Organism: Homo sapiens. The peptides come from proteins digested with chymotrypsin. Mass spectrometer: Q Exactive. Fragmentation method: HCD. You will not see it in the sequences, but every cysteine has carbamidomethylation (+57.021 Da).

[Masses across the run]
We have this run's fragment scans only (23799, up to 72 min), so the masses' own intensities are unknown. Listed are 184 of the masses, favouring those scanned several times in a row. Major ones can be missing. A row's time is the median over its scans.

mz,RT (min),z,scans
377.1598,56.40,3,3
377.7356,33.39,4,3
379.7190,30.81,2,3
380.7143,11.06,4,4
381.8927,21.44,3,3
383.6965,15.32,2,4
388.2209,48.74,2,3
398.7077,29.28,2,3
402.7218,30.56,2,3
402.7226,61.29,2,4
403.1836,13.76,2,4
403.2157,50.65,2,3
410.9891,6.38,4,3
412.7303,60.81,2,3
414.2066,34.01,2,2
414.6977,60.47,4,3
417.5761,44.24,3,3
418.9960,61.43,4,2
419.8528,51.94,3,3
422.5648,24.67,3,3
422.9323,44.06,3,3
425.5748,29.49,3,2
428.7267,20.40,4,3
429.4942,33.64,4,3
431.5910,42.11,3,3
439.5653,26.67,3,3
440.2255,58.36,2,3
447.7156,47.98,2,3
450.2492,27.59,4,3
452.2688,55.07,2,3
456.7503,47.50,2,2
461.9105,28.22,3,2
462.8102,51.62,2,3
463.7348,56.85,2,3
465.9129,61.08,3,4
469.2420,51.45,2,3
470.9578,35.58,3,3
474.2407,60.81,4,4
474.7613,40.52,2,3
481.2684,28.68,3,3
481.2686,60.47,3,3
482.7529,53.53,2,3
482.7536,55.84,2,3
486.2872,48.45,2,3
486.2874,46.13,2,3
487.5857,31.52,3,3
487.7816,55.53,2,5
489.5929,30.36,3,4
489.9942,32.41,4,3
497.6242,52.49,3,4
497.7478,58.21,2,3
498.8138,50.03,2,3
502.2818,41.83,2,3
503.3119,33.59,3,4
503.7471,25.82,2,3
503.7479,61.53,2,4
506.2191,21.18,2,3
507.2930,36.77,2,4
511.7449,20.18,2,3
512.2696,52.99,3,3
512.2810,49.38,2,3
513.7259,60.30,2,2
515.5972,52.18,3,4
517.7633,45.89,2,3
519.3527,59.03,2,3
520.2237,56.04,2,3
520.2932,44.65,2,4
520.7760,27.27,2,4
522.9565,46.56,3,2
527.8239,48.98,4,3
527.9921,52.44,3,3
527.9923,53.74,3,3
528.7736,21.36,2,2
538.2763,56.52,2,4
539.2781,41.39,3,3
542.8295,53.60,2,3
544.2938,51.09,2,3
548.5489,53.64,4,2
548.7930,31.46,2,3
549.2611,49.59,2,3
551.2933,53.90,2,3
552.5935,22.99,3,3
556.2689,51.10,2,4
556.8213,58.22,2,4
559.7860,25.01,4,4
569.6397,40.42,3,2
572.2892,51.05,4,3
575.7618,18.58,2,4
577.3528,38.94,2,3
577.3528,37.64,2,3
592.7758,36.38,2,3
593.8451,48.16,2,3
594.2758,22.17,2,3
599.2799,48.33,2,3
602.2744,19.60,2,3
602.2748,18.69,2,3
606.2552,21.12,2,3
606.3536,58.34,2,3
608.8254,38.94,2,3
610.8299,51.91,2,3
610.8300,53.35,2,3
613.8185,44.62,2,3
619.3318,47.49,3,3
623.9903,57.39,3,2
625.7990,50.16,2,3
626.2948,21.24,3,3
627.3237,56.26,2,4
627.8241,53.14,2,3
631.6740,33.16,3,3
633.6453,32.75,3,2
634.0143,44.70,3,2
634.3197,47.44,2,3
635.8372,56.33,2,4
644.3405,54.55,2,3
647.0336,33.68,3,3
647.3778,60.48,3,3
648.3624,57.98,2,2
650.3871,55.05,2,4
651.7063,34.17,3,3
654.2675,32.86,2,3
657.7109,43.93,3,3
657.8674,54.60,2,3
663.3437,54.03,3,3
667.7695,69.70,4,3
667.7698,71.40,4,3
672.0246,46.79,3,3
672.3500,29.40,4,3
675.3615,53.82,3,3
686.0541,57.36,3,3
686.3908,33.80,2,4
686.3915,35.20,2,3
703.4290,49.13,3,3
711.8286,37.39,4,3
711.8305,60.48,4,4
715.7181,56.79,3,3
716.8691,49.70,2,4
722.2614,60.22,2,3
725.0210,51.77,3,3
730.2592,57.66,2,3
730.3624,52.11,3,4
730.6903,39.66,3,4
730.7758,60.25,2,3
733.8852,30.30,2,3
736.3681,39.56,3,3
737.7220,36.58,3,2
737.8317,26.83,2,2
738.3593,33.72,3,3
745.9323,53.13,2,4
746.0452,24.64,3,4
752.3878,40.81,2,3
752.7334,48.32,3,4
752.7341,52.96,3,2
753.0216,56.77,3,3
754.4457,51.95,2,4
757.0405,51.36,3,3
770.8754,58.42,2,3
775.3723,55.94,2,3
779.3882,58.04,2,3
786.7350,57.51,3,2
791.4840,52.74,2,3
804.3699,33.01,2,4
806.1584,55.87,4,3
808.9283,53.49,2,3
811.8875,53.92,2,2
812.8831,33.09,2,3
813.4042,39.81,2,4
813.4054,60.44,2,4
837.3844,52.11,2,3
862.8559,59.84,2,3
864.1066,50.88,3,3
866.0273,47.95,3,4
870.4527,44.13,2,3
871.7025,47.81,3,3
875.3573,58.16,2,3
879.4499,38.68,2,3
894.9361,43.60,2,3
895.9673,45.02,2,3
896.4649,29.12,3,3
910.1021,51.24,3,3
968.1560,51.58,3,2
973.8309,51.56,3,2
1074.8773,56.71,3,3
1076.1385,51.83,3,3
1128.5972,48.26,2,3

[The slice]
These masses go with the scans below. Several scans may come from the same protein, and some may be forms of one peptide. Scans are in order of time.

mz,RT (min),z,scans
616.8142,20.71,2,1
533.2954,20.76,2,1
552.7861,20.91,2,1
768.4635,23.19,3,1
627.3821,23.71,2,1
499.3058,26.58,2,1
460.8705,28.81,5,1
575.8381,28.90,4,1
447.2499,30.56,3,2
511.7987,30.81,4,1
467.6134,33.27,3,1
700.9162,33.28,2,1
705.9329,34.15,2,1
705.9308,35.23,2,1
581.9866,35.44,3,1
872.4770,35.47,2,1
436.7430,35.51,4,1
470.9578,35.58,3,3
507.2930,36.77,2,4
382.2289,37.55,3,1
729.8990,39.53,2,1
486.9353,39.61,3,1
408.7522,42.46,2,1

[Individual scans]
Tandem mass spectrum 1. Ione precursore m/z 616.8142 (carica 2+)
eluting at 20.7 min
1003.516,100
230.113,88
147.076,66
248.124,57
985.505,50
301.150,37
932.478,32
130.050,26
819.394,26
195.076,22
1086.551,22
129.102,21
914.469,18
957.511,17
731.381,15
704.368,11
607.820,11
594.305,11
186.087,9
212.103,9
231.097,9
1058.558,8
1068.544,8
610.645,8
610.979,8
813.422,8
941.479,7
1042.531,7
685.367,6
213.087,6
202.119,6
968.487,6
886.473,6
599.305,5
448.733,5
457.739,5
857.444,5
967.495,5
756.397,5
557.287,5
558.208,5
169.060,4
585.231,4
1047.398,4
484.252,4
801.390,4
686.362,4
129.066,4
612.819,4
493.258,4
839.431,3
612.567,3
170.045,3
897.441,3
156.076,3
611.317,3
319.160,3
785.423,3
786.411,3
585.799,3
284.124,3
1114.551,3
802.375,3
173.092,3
Best candidate: TQALDRQTATQ
How sure: secure, 99%
Marked peaks:
y1-H2O: 129.066
y1-NH3: 130.050
y1: 147.076
internal TA: 173.092
a2: 202.119
b2-H2O: 212.103
b2-NH3: 213.087
b2: 230.113
y2-NH3: 231.097
y2: 248.124
b3-NH3: 284.124
b3: 301.150
y3: 319.160
b8-H2O(2+): 448.733
b8(2+): 457.739
b9-H2O(2+): 484.252
b9(2+): 493.258
y10-H2O(2+): 557.287
b6: 685.367
y6-H2O: 686.362
y6: 704.368
a7: 785.423
y7-H2O: 801.390
y7-NH3: 802.375
b7: 813.422
y7: 819.394
a8: 886.473
b8-NH3: 897.441
b8: 914.469
y8: 932.478
a9: 957.511
b9-H2O: 967.495
b9-NH3: 968.487
b9: 985.505
y9: 1003.516
a10: 1058.558
b10-H2O: 1068.544
b10: 1086.551
y10-NH3: 1114.551

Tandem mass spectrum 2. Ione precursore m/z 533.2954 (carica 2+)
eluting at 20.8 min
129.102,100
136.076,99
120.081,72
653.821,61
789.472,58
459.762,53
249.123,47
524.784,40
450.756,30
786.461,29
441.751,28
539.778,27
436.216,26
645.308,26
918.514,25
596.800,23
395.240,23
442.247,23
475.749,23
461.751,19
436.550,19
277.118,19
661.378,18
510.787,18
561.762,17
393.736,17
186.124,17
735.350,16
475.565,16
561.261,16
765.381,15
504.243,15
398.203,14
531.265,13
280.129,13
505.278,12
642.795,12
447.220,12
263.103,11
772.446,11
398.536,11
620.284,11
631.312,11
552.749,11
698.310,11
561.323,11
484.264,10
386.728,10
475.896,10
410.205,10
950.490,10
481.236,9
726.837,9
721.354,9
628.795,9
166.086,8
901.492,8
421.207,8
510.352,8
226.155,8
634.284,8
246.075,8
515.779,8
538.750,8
Best candidate: FEKRPKNF
How sure: secure, 99%
Marked peaks:
imm. F: 120.081
y1: 166.086
internal PK: 226.155
a2: 249.123
y2-NH3: 263.103
b2: 277.118
y2: 280.129
y6-NH3(2+): 386.728
b6(2+): 393.736
y6(2+): 395.240
b7-H2O(2+): 441.751
b7-NH3(2+): 442.247
b7(2+): 450.756
y7(2+): 459.762
y4: 505.278
internal KRPK: 510.352
precursor-NH3(2+): 524.784
y5: 661.378
y6-NH3: 772.446
b6: 786.461
y6: 789.472
y7-NH3: 901.492
y7: 918.514

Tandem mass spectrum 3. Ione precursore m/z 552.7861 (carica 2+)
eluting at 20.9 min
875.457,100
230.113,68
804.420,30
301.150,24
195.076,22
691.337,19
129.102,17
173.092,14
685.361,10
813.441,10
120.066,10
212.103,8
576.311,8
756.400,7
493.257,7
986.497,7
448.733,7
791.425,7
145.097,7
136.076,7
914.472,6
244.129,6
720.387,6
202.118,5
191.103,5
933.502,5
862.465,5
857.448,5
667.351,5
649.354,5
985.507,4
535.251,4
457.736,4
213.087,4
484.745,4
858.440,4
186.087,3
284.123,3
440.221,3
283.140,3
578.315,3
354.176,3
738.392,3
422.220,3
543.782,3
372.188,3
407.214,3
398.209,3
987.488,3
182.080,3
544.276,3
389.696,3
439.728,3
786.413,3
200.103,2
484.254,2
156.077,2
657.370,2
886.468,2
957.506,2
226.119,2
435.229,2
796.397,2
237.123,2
Relative to scan 1, the neutral mass is about 128.06 Da lighter. Recurring here: scan 1's b2, b3, b6, b8, b8(2+), b9 and b9(2+). Shifted by that mass: scan 1's y2 to 120.066 (y1 here), y3 to 191.103 (y2 here), y6 to 576.311 (y5 here), y7 to 691.337 (y6 here), y8 to 804.420 (y7 here).
Best candidate: TQALDRQTAT
How sure: secure, 99%
Marked peaks:
y1: 120.066
y2-H2O: 173.092
y2: 191.103
internal QA: 200.103
a2: 202.118
b2-H2O: 212.103
b2-NH3: 213.087
b2: 230.113
b3-H2O: 283.140
b3-NH3: 284.123
b3: 301.150
b7-H2O(2+): 398.209
b7(2+): 407.214
b8-H2O(2+): 448.733
b8(2+): 457.736
b9-H2O(2+): 484.254
b9-NH3(2+): 484.745
b9(2+): 493.257
precursor-H2O(2+): 543.782
precursor-NH3(2+): 544.276
y5: 576.311
a6: 657.370
b6-H2O: 667.351
b6: 685.361
y6: 691.337
y7-H2O: 786.413
b7-NH3: 796.397
y7: 804.420
y8-H2O: 857.448
y8: 875.457
a8: 886.468
b8: 914.472
a9: 957.506
b9: 985.507
y9-NH3: 986.497

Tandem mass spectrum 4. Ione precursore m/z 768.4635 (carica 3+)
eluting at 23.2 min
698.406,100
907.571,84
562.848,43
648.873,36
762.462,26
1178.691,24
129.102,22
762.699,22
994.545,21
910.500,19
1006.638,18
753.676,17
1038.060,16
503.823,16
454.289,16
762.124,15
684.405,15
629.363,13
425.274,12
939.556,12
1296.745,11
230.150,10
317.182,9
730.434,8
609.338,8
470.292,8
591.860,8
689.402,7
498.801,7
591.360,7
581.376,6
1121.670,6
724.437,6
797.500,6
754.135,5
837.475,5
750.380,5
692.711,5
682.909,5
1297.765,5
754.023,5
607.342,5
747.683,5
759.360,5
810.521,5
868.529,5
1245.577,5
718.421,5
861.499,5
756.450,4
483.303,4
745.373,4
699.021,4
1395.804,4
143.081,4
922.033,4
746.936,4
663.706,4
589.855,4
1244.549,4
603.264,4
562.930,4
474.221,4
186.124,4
Best candidate: LARAEKKAAGKGDVPTKRPPVL isolated at M+1
How sure: secure, 99%
Marked peaks:
internal AA: 143.081
internal GK: 186.124
internal TK: 230.150
y4: 425.274
y8(2+): 454.289
b9(2+): 470.292
internal PTKR: 483.303
b10(2+): 498.801
y9(2+): 503.823
b11(2+): 562.848
y5: 581.376
y11(2+): 589.855
b12(2+): 591.360
b12(2+) 13C: 591.860
b13(2+): 648.873
b14-H2O(2+): 689.402
b14(2+): 698.406
y21(3+): 730.434
b15(2+): 746.936
precursor-H2O(3+): 762.124
precursor-NH3(3+): 762.462
b7: 797.500
y7: 810.521
b17(2+): 861.499
b8: 868.529
y8: 907.571
y9: 1006.638
y10: 1121.670
y11: 1178.691
b13: 1296.745
b14: 1395.804

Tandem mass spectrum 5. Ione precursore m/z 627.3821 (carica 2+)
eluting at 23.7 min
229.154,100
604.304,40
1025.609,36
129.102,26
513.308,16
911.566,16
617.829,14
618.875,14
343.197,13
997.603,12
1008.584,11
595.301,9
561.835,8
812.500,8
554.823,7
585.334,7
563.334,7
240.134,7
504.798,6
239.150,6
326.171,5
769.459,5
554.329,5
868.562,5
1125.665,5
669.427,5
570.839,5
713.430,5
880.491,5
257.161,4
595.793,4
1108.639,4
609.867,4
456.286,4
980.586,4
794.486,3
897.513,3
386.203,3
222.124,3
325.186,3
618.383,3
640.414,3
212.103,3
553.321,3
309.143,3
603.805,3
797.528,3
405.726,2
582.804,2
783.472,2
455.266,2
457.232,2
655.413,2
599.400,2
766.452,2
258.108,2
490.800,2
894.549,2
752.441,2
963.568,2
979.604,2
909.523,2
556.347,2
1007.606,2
Best candidate: KQEAKKVVNPL
How sure: secure, 99%
Marked peaks:
internal NP: 212.103
y2: 229.154
b2-H2O: 239.150
b2-NH3: 240.134
b2: 257.161
internal QE: 258.108
y3-H2O: 325.186
y3-NH3: 326.171
y3: 343.197
b3: 386.203
b8(2+): 456.286
b9-NH3(2+): 504.798
b9(2+): 513.308
b10-NH3(2+): 553.321
y10-H2O(2+): 554.329
y10-NH3(2+): 554.823
b10(2+): 561.835
y10(2+): 563.334
b5: 585.334
precursor-H2O(2+): 618.383
y6: 669.427
b6: 713.430
b7-H2O: 794.486
y7: 797.528
b7: 812.500
y8: 868.562
b8: 911.566
y9-NH3: 980.586
y9: 997.603
b9-H2O: 1007.606
b9-NH3: 1008.584
b9: 1025.609
y10-NH3: 1108.639
y10: 1125.665

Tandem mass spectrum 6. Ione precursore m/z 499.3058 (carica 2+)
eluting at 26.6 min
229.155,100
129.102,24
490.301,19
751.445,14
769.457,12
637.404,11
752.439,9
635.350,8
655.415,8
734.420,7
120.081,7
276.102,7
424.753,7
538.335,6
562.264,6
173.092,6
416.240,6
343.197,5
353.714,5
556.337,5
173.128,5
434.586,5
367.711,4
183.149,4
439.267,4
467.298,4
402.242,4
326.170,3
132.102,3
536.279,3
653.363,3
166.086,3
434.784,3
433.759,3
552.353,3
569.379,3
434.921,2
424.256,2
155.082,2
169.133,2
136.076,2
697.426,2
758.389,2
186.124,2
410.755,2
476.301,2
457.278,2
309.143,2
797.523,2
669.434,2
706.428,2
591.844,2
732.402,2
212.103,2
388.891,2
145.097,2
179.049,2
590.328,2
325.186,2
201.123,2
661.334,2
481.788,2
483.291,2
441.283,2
Relative to scan 5, this peptide measures about 256.15 Da lighter. Recurring here: that scan's y2, y3, y6 and y7. Shifted by that mass, divided by the ion's charge: that scan's b6 to 457.278 (b4 here), b8 to 655.415 (b6 here), b9 to 769.457 (b7 here), b10(2+) to 433.759 (b8(2+) here).
Best candidate: EAKKVVNPL
How sure: secure, 99%
Marked peaks:
y1: 132.102
a2: 173.092
internal NP: 212.103
y2: 229.155
y3-H2O: 325.186
y3-NH3: 326.170
y3: 343.197
y4-H2O: 424.256
b8-H2O(2+): 424.753
b8(2+): 433.759
y8(2+): 434.784
b4-H2O: 439.267
internal KVVN: 441.283
b4: 457.278
precursor-H2O(2+): 490.301
b5-H2O: 538.335
b6-H2O: 637.404
b6: 655.415
y6: 669.434
b7-H2O: 751.445
b7-NH3: 752.439
b7: 769.457
y7: 797.523

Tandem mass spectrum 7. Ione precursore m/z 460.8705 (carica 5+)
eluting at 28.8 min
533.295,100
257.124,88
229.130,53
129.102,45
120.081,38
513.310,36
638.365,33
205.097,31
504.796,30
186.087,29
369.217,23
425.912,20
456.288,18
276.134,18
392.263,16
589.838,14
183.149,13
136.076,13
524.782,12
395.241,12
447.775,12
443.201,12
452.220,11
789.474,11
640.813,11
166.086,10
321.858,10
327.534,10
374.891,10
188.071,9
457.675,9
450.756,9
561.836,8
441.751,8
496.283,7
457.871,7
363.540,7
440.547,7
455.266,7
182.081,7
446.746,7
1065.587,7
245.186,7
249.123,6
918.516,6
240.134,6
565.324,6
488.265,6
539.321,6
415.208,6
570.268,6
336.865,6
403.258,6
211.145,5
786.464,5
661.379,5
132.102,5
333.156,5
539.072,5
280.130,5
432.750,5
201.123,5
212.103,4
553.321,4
Compared with scan 5, this peptide measures about 1046.57 Da heavier. Shared peaks include scan 5's b8(2+), b9(2+) and b10(2+).
Best candidate: KQEAKKVVNPLFEKRPKNF
How sure: secure, 99%
Marked peaks:
b2-H2O(2+): 120.081
y1: 166.086
internal PL-CO: 183.149
internal PL: 211.145
internal NP: 212.103
b2-NH3: 240.134
y2: 280.130
b10(3+): 374.891
y6(2+): 395.241
y10(3+): 425.912
b8-NH3(2+): 447.775
y7-H2O(2+): 450.756
b8(2+): 456.288
b9-NH3(2+): 504.796
b9(2+): 513.310
y8-NH3(2+): 524.782
y8(2+): 533.295
b10-NH3(2+): 553.321
b10(2+): 561.836
y9(2+): 589.838
y10(2+): 638.365
y5: 661.379
y6: 789.474
y7: 918.516
y8: 1065.587

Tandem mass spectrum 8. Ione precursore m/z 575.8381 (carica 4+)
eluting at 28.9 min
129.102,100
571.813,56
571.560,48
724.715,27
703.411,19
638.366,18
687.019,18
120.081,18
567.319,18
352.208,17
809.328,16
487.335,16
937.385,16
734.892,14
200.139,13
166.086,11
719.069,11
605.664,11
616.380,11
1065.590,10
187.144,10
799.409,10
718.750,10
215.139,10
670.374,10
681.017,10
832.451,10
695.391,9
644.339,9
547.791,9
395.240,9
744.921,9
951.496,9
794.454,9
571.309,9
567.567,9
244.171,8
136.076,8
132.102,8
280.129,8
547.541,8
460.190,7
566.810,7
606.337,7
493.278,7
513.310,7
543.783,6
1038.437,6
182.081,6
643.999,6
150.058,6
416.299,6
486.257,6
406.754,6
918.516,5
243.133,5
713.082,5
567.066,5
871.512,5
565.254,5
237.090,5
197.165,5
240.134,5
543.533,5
The same neutral mass as scan 7, in a different charge state and at about the same time. Recurring here: that scan's b9(2+), y1, y2, y6(2+), y7, y8 and y10(2+).
Best candidate: KQEAKKVVNPLFEKRPKNF
How sure: secure, 99%
Marked peaks:
b2-H2O(2+): 120.081
y1: 166.086
b2-NH3: 240.134
y2: 280.129
y6(2+): 395.240
b7(2+): 406.754
b9(2+): 513.310
b5-H2O: 567.319
y10(2+): 638.366
y11(2+): 695.391
y12(2+): 744.921
y13(2+): 794.454
y7: 918.516
y8: 1065.590

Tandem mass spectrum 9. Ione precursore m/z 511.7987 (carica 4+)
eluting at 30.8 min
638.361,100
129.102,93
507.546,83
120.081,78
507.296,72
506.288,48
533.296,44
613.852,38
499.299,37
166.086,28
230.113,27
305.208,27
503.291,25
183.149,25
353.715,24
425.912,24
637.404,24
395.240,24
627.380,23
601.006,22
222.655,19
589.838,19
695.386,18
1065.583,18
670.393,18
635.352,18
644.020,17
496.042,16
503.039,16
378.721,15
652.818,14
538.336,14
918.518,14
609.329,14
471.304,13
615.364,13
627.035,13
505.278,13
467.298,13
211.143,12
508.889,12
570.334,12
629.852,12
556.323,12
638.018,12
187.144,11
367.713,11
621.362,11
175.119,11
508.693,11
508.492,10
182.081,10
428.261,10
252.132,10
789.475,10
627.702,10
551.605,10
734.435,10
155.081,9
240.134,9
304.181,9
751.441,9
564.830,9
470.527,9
Compared with scan 7, this peptide measures about 256.15 Da lighter. Shared peaks include scan 7's y6, y6(2+), y7, y8, y8(2+), y9(2+), y10(2+) and y10(3+).
Best candidate: EAKKVVNPLFEKRPKNF
How sure: secure, 99%
Marked peaks:
imm. F: 120.081
y1: 166.086
internal PL-CO: 183.149
internal PL: 211.143
y6(2+): 395.240
y10(3+): 425.912
y4: 505.278
precursor-H2O(4+): 507.296
precursor-NH3(4+): 507.546
y8(2+): 533.296
b5-H2O: 538.336
y9(2+): 589.838
y15(3+): 615.364
b16(3+): 627.035
y10-NH3(2+): 629.852
b6-H2O: 637.404
y10(2+): 638.361
y11(2+): 695.386
b7-H2O: 751.441
y6: 789.475
y7: 918.518
y8: 1065.583

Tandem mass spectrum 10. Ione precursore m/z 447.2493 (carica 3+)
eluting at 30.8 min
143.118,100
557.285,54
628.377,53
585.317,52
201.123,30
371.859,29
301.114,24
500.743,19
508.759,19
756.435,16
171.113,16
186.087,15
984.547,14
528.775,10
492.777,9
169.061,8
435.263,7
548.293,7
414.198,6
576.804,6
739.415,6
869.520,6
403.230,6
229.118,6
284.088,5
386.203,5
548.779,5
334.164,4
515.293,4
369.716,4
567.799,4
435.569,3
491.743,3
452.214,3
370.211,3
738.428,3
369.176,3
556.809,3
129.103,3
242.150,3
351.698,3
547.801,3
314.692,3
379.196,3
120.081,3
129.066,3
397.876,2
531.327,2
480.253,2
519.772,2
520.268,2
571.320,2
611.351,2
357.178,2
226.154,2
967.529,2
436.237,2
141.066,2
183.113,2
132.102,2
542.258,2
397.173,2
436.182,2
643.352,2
Best candidate: GIGQDIQPKRDL
How sure: secure, 99%
Marked peaks:
y1: 132.102
a2: 143.118
b2: 171.113
internal GQ: 186.087
internal PK: 226.154
y2-H2O: 229.118
internal IQ: 242.150
internal GQD: 301.114
y5(2+): 314.692
internal QDI: 357.178
y6-H2O(2+): 369.716
y6-NH3(2+): 370.211
y3-NH3: 386.203
y3: 403.230
internal IGQD: 414.198
y7(2+): 435.263
y8(2+): 492.777
y4: 531.327
y9-H2O(2+): 547.801
y9-NH3(2+): 548.293
y9(2+): 556.809
y10-NH3(2+): 576.804
y10(2+): 585.317
y5-NH3: 611.351
y5: 628.377
y6-H2O: 738.428
y6-NH3: 739.415
y6: 756.435
y7: 869.520
y8: 984.547

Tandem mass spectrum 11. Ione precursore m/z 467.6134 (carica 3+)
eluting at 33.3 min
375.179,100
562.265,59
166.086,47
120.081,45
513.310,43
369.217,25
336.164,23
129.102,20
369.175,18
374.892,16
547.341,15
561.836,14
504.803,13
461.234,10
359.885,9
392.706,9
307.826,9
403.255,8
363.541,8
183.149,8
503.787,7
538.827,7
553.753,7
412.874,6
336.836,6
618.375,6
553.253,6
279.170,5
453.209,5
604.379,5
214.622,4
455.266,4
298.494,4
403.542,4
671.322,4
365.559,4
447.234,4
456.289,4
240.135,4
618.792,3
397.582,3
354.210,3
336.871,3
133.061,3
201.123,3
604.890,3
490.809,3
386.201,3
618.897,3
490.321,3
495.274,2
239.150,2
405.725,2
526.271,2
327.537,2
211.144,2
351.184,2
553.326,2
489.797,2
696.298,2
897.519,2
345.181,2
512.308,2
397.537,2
Compared with scan 5, this peptide measures about 147.07 Da heavier. Recurring here: that scan's b3, b8(2+), b9(2+) and b10(2+).
Best candidate: KQEAKKVVNPLF
How sure: probable, 90%
Marked peaks:
b2-H2O(2+): 120.081
y1: 166.086
b2-H2O: 239.150
b2-NH3: 240.135
y2: 279.170
b3-NH3: 369.175
b3: 386.201
b8(2+): 456.289
b9(2+): 513.310
b10-NH3(2+): 553.326
b10(2+): 561.836
b11(2+): 618.375

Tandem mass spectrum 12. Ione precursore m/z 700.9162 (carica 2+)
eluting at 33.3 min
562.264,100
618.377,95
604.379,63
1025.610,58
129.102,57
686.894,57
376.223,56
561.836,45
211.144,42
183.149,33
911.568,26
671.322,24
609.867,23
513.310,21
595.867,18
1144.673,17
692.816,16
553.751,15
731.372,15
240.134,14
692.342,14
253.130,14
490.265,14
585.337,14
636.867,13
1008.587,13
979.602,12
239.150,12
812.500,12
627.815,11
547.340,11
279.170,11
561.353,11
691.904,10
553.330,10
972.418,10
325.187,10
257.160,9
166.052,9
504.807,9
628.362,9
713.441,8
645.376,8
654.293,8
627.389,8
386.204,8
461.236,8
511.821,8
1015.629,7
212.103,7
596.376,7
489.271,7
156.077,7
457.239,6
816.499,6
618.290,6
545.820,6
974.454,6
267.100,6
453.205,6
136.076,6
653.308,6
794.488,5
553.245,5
Same neutral mass as scan 11, in a different charge state and at about the same time. The peaks in common include that scan's b3, b9(2+), b10(2+), b11(2+) and y2.
Best candidate: KQEAKKVVNPLF
How sure: secure, 99%
Marked peaks:
internal PL-CO: 183.149
internal PL: 211.144
internal NP: 212.103
b2-H2O: 239.150
b2-NH3: 240.134
b2: 257.160
y2: 279.170
internal NPL: 325.187
y3: 376.223
b3: 386.204
b4: 457.239
y4: 490.265
b9(2+): 513.310
b10(2+): 561.836
b5: 585.337
b11-NH3(2+): 609.867
b11(2+): 618.377
y11-NH3(2+): 628.362
y11(2+): 636.867
precursor-H2O(2+): 691.904
b7-H2O: 794.488
b7: 812.500
y7: 816.499
b8: 911.568
b9-NH3: 1008.587
y9: 1015.629
b9: 1025.610
y10: 1144.673

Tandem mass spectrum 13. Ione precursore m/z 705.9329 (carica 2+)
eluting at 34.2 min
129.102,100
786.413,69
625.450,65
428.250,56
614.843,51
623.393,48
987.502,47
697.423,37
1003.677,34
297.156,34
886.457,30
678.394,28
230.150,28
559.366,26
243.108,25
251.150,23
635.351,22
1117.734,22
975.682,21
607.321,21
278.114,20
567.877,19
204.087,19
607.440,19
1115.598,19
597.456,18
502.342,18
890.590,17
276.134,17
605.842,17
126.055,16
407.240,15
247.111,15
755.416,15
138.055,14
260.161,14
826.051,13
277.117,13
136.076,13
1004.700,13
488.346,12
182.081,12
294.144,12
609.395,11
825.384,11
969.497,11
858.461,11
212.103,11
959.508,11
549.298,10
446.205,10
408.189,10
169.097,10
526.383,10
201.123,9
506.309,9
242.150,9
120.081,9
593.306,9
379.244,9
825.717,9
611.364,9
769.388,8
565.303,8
Best candidate: KRLKVPPAINQF
How sure: secure, 99%
Marked peaks:
imm. F: 120.081
y2-H2O: 276.134
y2-NH3: 277.117
y2: 294.144
y3: 408.189
b9(2+): 502.342
b4: 526.383
b10(2+): 559.366
a5: 597.456
b5-H2O: 607.440
b11(2+): 623.393
b5: 625.450
precursor-NH3(2+): 697.423
y7-NH3: 769.388
y7: 786.413
b8: 890.590
a9: 975.682
b9: 1003.677
Further peaks fit a co-eluting peptide: LRGGAGVGSMTKIY (2+), giving y1 182.081, b7 611.364, b9 755.416, b10 886.457, b11 987.502, b12 1115.598

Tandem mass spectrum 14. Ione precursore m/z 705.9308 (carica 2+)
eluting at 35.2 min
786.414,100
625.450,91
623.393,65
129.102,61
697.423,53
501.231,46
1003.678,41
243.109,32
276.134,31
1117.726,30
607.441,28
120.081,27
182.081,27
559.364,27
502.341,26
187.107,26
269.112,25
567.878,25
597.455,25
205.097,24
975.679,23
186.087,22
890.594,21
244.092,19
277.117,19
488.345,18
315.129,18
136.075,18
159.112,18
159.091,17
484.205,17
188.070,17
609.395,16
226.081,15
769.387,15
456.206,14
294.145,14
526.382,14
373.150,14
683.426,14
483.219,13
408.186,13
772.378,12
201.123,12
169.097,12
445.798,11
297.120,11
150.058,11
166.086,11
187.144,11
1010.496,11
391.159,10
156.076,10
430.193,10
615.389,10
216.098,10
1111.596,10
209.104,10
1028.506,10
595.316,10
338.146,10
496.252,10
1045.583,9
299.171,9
The same precursor as scan 13. Recurring here: that scan's b8, b9, b9(2+), b10(2+), b11(2+), y2, y3 and y7.
Best candidate: KRLKVPPAINQF
How sure: secure, 99%
Marked peaks:
imm. F: 120.081
y1: 166.086
internal PA: 169.097
internal NQ: 243.109
y2-H2O: 276.134
y2-NH3: 277.117
y2: 294.145
internal AIN: 299.171
y3-NH3: 391.159
y3: 408.186
b8(2+): 445.798
b9(2+): 502.341
b4: 526.382
b10(2+): 559.364
a5: 597.455
b5-H2O: 607.441
b11(2+): 623.393
b5: 625.450
precursor-NH3(2+): 697.423
y7-NH3: 769.387
y7: 786.414
b8: 890.594
a9: 975.679
b9: 1003.678
b10: 1117.726

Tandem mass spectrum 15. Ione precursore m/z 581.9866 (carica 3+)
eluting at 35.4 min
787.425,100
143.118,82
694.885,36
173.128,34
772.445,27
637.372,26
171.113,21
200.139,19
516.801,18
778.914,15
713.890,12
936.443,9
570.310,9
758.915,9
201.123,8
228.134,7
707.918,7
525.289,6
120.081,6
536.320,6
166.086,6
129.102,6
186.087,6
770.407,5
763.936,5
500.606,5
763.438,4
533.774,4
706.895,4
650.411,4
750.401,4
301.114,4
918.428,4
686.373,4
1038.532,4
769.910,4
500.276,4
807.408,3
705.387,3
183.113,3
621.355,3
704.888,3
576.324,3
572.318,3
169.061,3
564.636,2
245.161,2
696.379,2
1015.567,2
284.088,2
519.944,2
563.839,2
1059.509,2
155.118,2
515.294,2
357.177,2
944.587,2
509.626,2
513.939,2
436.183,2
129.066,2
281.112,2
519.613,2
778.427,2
Relative to scan 10, this peptide measures about 404.21 Da heavier. The peaks in common include scan 10's b2. Shifted by that mass, divided by the ion's charge: scan 10's y1 to 536.320 (y4 here), y5(2+) to 516.801 (y8(2+) here), y7(2+) to 637.372 (y10(2+) here), y8(2+) to 694.885 (y11(2+) here), y9(2+) to 758.915 (y12(2+) here).
Best candidate: GIGQDIQPKRDLTRF
How sure: secure, 99%
Marked peaks:
imm. F: 120.081
a2: 143.118
y1: 166.086
b2: 171.113
internal GQ: 186.087
a3: 200.139
b3: 228.134
internal GQD: 301.114
internal QDI: 357.177
y8(2+): 516.801
y13(3+): 525.289
y4: 536.320
y9-NH3(2+): 572.318
y10(2+): 637.372
y11-NH3(2+): 686.373
y11(2+): 694.885
y12-NH3(2+): 750.401
y12(2+): 758.915
y13-H2O(2+): 778.427
y13-NH3(2+): 778.914
y13(2+): 787.425
y8-NH3: 1015.567

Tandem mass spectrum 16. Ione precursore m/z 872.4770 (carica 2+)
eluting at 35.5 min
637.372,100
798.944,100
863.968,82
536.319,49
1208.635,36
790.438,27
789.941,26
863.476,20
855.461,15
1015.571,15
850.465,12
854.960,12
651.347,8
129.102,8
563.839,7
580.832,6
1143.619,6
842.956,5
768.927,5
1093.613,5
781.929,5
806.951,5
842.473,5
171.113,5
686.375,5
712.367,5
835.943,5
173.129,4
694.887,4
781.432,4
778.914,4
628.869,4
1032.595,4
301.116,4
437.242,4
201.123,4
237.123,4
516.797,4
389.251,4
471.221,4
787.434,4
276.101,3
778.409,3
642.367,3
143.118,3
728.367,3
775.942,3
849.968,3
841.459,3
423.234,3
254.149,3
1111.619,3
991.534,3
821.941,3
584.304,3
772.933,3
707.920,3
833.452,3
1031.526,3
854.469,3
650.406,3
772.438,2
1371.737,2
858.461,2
The same neutral mass as scan 15, at another charge and at about the same time. Shared peaks include scan 15's b2, y4, y8(2+), y10(2+), y11(2+) and y13(2+).
Best candidate: GIGQDIQPKRDLTRF
How sure: secure, 99%
Marked peaks:
a2: 143.118
b2: 171.113
internal GQD: 301.116
y3: 423.234
b5: 471.221
y8(2+): 516.797
y4: 536.319
y9(2+): 580.832
b6: 584.304
y10(2+): 637.372
y5: 651.347
y11-NH3(2+): 686.375
y11(2+): 694.887
b7: 712.367
y13-NH3(2+): 778.914
b14-NH3(2+): 781.432
b14-NH3(2+) 13C: 781.929
y13(2+): 787.434
b14(2+): 789.941
b14(2+) 13C: 790.438
precursor-H2O(2+): 863.476
precursor-NH3(2+): 863.968
y8-NH3: 1015.571
y8: 1032.595
b10: 1093.613
y9-NH3: 1143.619
b11: 1208.635
y11-NH3: 1371.737

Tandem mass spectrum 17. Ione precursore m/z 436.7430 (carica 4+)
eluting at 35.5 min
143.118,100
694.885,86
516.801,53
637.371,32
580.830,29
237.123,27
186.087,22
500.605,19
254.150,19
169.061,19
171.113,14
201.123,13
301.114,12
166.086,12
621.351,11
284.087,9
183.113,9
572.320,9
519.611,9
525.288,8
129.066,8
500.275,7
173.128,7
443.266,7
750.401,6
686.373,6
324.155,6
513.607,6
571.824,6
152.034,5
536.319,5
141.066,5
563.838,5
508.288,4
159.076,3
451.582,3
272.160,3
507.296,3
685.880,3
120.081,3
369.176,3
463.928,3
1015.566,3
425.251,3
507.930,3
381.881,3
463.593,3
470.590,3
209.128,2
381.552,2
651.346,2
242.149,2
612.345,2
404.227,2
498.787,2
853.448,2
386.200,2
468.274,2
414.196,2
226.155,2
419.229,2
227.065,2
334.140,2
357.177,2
Same neutral mass as scan 16, at another charge and at about the same time. Shared peaks include scan 16's b2, y4, y5, y8(2+), y9(2+), y10(2+) and y11(2+).
Best candidate: GIGQDIQPKRDLTRF
How sure: secure, 99%
Marked peaks:
imm. F: 120.081
a2: 143.118
y1: 166.086
b2: 171.113
internal GQ: 186.087
internal PK: 226.155
internal IQ: 242.149
internal GQD: 301.114
internal QDI: 357.177
y6(2+): 404.227
internal IGQD: 414.196
y10(3+): 425.251
y11(3+): 463.593
y11(3+) 13C: 463.928
y7(2+): 468.274
y8-NH3(2+): 508.288
y8(2+): 516.801
y13(3+): 525.288
y4: 536.319
y9-H2O(2+): 571.824
y9-NH3(2+): 572.320
y9(2+): 580.830
y10(2+): 637.371
y5: 651.346
y11-H2O(2+): 685.880
y11-NH3(2+): 686.373
y11(2+): 694.885
y12-NH3(2+): 750.401
y8-NH3: 1015.566

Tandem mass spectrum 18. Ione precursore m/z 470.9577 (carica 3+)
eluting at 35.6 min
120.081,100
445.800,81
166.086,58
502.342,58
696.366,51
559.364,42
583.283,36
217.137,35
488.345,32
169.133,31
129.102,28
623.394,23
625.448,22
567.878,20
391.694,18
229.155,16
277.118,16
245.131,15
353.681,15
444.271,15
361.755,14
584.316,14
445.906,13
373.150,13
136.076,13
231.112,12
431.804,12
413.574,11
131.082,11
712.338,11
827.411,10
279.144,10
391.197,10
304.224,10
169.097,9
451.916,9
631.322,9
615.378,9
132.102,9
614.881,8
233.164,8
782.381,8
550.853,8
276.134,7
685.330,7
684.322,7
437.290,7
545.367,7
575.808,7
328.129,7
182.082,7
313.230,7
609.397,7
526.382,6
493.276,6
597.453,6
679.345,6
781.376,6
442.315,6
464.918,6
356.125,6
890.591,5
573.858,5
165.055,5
Same neutral mass as scan 13, in a different charge state. Shared peaks include that scan's b4, b5, b8, b9(2+), b10(2+) and b11(2+).
Best candidate: KRLKVPPAINQF
How sure: secure, 99%
Marked peaks:
imm. F: 120.081
y1: 166.086
internal PA: 169.097
y2-H2O: 276.134
y2-NH3: 277.118
b5-H2O(2+): 304.224
b5(2+): 313.230
b6(2+): 361.755
b8-NH3(2+): 437.290
b8(2+): 445.800
internal PPAIN: 493.276
b9(2+): 502.342
b4: 526.382
b10-NH3(2+): 550.853
b10(2+): 559.364
a5: 597.453
b11-NH3(2+): 614.881
b11-NH3(2+) 13C: 615.378
b11(2+): 623.394
b5: 625.448
b8: 890.591

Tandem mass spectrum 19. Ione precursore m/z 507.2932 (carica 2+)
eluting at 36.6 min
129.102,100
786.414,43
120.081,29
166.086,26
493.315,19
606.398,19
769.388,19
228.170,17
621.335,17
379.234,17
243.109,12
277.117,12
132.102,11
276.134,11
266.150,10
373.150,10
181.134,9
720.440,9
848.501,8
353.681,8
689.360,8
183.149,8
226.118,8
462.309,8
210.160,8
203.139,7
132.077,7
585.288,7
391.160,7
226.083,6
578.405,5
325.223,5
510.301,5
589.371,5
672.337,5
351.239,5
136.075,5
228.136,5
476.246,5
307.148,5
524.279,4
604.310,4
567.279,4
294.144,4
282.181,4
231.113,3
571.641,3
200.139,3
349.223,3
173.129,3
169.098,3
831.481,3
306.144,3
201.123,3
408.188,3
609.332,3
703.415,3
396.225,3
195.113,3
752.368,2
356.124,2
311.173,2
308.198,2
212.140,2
Against scan 14, this peptide measures about 397.28 Da lighter. Recurring here: scan 14's y1, y2, y3 and y7. Moved by the same mass: scan 14's b5 to 228.170 (b2 here), b8 to 493.315 (b5 here), b9 to 606.398 (b6 here), b10 to 720.440 (b7 here).
Best candidate: KVPPAINQF
How sure: secure, 99%
Marked peaks:
imm. F: 120.081
y1: 166.086
internal PA: 169.098
internal PP: 195.113
internal IN-CO: 200.139
b2-H2O: 210.160
internal IN: 228.136
b2: 228.170
internal NQ: 243.109
internal PPA: 266.150
y2-H2O: 276.134
y2-NH3: 277.117
internal PAI: 282.181
y2: 294.144
b3-NH3: 308.198
b3: 325.223
internal PPAI: 379.234
y3-NH3: 391.160
internal PAIN: 396.225
y3: 408.188
b5: 493.315
internal PAINQ: 524.279
a6: 578.405
b6-NH3: 589.371
b6: 606.398
internal PPAINQ: 621.335
y6-NH3: 672.337
y6: 689.360
b7-NH3: 703.415
b7: 720.440
y7-NH3: 769.388
y7: 786.414
b8: 848.501

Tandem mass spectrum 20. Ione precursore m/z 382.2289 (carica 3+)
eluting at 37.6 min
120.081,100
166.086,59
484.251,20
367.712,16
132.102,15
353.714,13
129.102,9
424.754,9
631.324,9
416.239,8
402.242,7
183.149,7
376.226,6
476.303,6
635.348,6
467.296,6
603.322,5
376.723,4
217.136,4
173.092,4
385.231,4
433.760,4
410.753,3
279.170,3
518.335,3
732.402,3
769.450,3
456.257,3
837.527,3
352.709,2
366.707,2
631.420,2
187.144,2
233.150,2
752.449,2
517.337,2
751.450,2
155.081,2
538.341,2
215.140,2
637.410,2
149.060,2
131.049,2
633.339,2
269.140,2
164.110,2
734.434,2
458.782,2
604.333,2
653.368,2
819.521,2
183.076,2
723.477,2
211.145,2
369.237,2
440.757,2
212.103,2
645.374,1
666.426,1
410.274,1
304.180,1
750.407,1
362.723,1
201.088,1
Against scan 6, this peptide measures about 147.07 Da heavier. Recurring here: scan 6's b7 and b8(2+). Moved by the same mass: that scan's y1 to 279.170 (y2 here), y2 to 376.226 (y3 here).
Best candidate: EAKKVVNPLF
How sure: favoured, 75%
Could also be: other [outside chance, 25%]
Marked peaks:
imm. F: 120.081
y1: 166.086
a2: 173.092
b2-H2O: 183.076
internal PL-CO: 183.149
b2: 201.088
internal PL: 211.145
internal NP: 212.103
y2: 279.170
y3: 376.226
b7-NH3(2+): 376.723
b7(2+): 385.231
b8-H2O(2+): 424.754
b8(2+): 433.760
b5-H2O: 538.341
b6-H2O: 637.410
b7-H2O: 751.450
b7: 769.450

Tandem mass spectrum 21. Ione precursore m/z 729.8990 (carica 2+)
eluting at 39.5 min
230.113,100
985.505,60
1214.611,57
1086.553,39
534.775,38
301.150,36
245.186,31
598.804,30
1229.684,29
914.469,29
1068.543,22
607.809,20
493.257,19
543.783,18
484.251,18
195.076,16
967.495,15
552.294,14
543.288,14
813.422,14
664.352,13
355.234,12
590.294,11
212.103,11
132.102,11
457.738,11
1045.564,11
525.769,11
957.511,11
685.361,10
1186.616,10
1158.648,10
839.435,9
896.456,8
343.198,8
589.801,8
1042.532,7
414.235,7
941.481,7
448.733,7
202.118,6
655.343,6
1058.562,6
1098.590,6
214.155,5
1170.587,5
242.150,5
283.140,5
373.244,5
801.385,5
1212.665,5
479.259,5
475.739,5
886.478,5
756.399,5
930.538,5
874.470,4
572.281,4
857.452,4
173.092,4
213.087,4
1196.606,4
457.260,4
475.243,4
Relative to scan 1, the neutral mass is about 226.17 Da heavier. The peaks in common include scan 1's b3, b6, b7, b8, b8(2+), b9, b9(2+) and b10. Moved by the same mass: scan 1's y1 to 373.244 (y3 here), y6 to 930.538 (y8 here), y7 to 1045.564 (y9 here), y8 to 1158.648 (y10 here), y9 to 1229.684 (y11 here).
Best candidate: TQALDRQTATQLL
How sure: secure, 99%
Marked peaks:
y1: 132.102
internal TA: 173.092
a2: 202.118
b2-H2O: 212.103
b2-NH3: 213.087
internal QL-CO: 214.155
b2: 230.113
internal QL: 242.150
y2: 245.186
b3-H2O: 283.140
b3: 301.150
internal TQL: 343.198
y3-H2O: 355.234
y3: 373.244
b4: 414.235
b8-H2O(2+): 448.733
y4-NH3: 457.260
b8(2+): 457.738
b9-H2O(2+): 484.251
b9(2+): 493.257
b10-H2O(2+): 534.775
b10(2+): 543.783
b11-H2O(2+): 598.804
b11(2+): 607.809
b12-H2O(2+): 655.343
b12(2+): 664.352
b6: 685.361
b7: 813.422
a8: 886.478
b8-H2O: 896.456
b8: 914.469
y8: 930.538
a9: 957.511
b9-H2O: 967.495
b9: 985.505
y9: 1045.564
a10: 1058.562
b10-H2O: 1068.543
b10: 1086.553
y10: 1158.648
a11: 1186.616
b11-H2O: 1196.606
y11-NH3: 1212.665
b11: 1214.611
y11: 1229.684

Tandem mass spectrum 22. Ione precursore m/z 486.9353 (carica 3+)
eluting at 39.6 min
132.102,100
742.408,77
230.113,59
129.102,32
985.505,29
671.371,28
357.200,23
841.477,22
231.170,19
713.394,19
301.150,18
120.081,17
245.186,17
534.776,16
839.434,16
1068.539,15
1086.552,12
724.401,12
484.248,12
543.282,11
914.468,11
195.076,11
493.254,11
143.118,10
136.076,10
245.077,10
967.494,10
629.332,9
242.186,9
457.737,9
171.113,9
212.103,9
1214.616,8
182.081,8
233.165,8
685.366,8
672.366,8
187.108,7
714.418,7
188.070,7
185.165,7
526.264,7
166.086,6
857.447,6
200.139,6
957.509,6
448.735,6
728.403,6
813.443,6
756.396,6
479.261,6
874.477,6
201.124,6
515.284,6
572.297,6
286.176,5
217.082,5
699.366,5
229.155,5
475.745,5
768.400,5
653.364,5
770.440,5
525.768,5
Same neutral mass as scan 21, at another charge and at about the same time. Shared peaks include that scan's b8, b8(2+), b9, b9(2+), b10, b11, y1 and y2.
Best candidate: TQALDRQTATQLL
How sure: secure, 99%
Marked peaks:
y1: 132.102
b2-H2O: 212.103
b2: 230.113
y2: 245.186
b3: 301.150
b8-H2O(2+): 448.735
b8(2+): 457.737
b9-H2O(2+): 484.248
b9(2+): 493.254
b10-H2O(2+): 534.776
b6: 685.366
b8: 914.468
a9: 957.509
b9-H2O: 967.494
b9: 985.505
b10-H2O: 1068.539
b10: 1086.552
b11: 1214.616

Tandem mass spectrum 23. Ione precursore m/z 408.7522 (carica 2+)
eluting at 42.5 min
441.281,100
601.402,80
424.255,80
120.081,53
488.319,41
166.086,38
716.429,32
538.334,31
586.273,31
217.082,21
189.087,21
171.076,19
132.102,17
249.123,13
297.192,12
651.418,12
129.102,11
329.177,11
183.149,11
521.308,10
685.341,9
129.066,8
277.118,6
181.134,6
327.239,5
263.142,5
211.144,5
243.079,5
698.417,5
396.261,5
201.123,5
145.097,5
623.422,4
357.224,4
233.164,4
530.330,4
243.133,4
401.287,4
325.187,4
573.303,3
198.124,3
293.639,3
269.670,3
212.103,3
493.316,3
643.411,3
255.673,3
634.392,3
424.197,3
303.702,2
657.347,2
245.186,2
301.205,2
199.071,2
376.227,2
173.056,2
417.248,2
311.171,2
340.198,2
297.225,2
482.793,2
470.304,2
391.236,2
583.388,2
Compared with scan 12, the neutral mass is about 584.33 Da lighter. Shared peaks include scan 12's y3. Shifted by that mass, divided by the ion's charge: that scan's b8 to 327.239 (b3 here), b9 to 441.281 (b4 here), b10(2+) to 269.670 (b5(2+) here).
Best candidate: KVVNPLF
How sure: probable, 90%
Marked peaks:
imm. F: 120.081
y1: 166.086
b2-NH3: 211.144
internal NP: 212.103
b5(2+): 269.670
internal VNP: 311.171
internal NPL: 325.187
b3: 327.239
y3: 376.227
b4-NH3: 424.255
b4: 441.281
b5-NH3: 521.308
b5: 538.334
a6: 623.422
b6-NH3: 634.392
b6: 651.418

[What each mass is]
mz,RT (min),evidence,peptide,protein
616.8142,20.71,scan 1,TQALDRQTATQ,RPL7A
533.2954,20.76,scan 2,FEKRPKNF,RPL7A
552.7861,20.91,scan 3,TQALDRQTAT,RPL7A
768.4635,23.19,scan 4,LARAEKKAAGKGDVPTKRPPVL isolated at M+1,RPL7A
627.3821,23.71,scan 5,KQEAKKVVNPL,RPL7A
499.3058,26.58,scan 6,EAKKVVNPL,RPL7A
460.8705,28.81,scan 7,KQEAKKVVNPLFEKRPKNF,RPL7A
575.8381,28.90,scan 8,KQEAKKVVNPLFEKRPKNF,RPL7A
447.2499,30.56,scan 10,GIGQDIQPKRDL,RPL7A
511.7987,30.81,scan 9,EAKKVVNPLFEKRPKNF,RPL7A
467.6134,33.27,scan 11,KQEAKKVVNPLF,RPL7A
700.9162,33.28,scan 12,KQEAKKVVNPLF,RPL7A
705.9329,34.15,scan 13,KRLKVPPAINQF,RPL7A
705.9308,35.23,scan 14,KRLKVPPAINQF,RPL7A
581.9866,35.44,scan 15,GIGQDIQPKRDLTRF,RPL7A
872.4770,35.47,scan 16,GIGQDIQPKRDLTRF,RPL7A
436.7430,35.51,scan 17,GIGQDIQPKRDLTRF,RPL7A
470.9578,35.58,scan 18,KRLKVPPAINQF,RPL7A
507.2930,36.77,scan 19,KVPPAINQF,RPL7A
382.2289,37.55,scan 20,EAKKVVNPLF (uncertain),"RPL7A, if the peptide is right"
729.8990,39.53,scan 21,TQALDRQTATQLL,RPL7A
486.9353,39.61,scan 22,TQALDRQTATQLL,RPL7A
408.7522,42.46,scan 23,KVVNPLF,RPL7A

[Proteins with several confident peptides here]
- Scans 1, 2, 3, 4, 5, 6, 7, 8, 9, 10, 11, 12, 13, 14, 15, 16, 17, 18, 19, 21, 22 and 23: 15 peptides of Large ribosomal subunit protein eL8 (RPL7A, P62424). These scans cover residues 21-54, 72-96 and 115-136 of its 266 residues. Scan 20 may belong here too.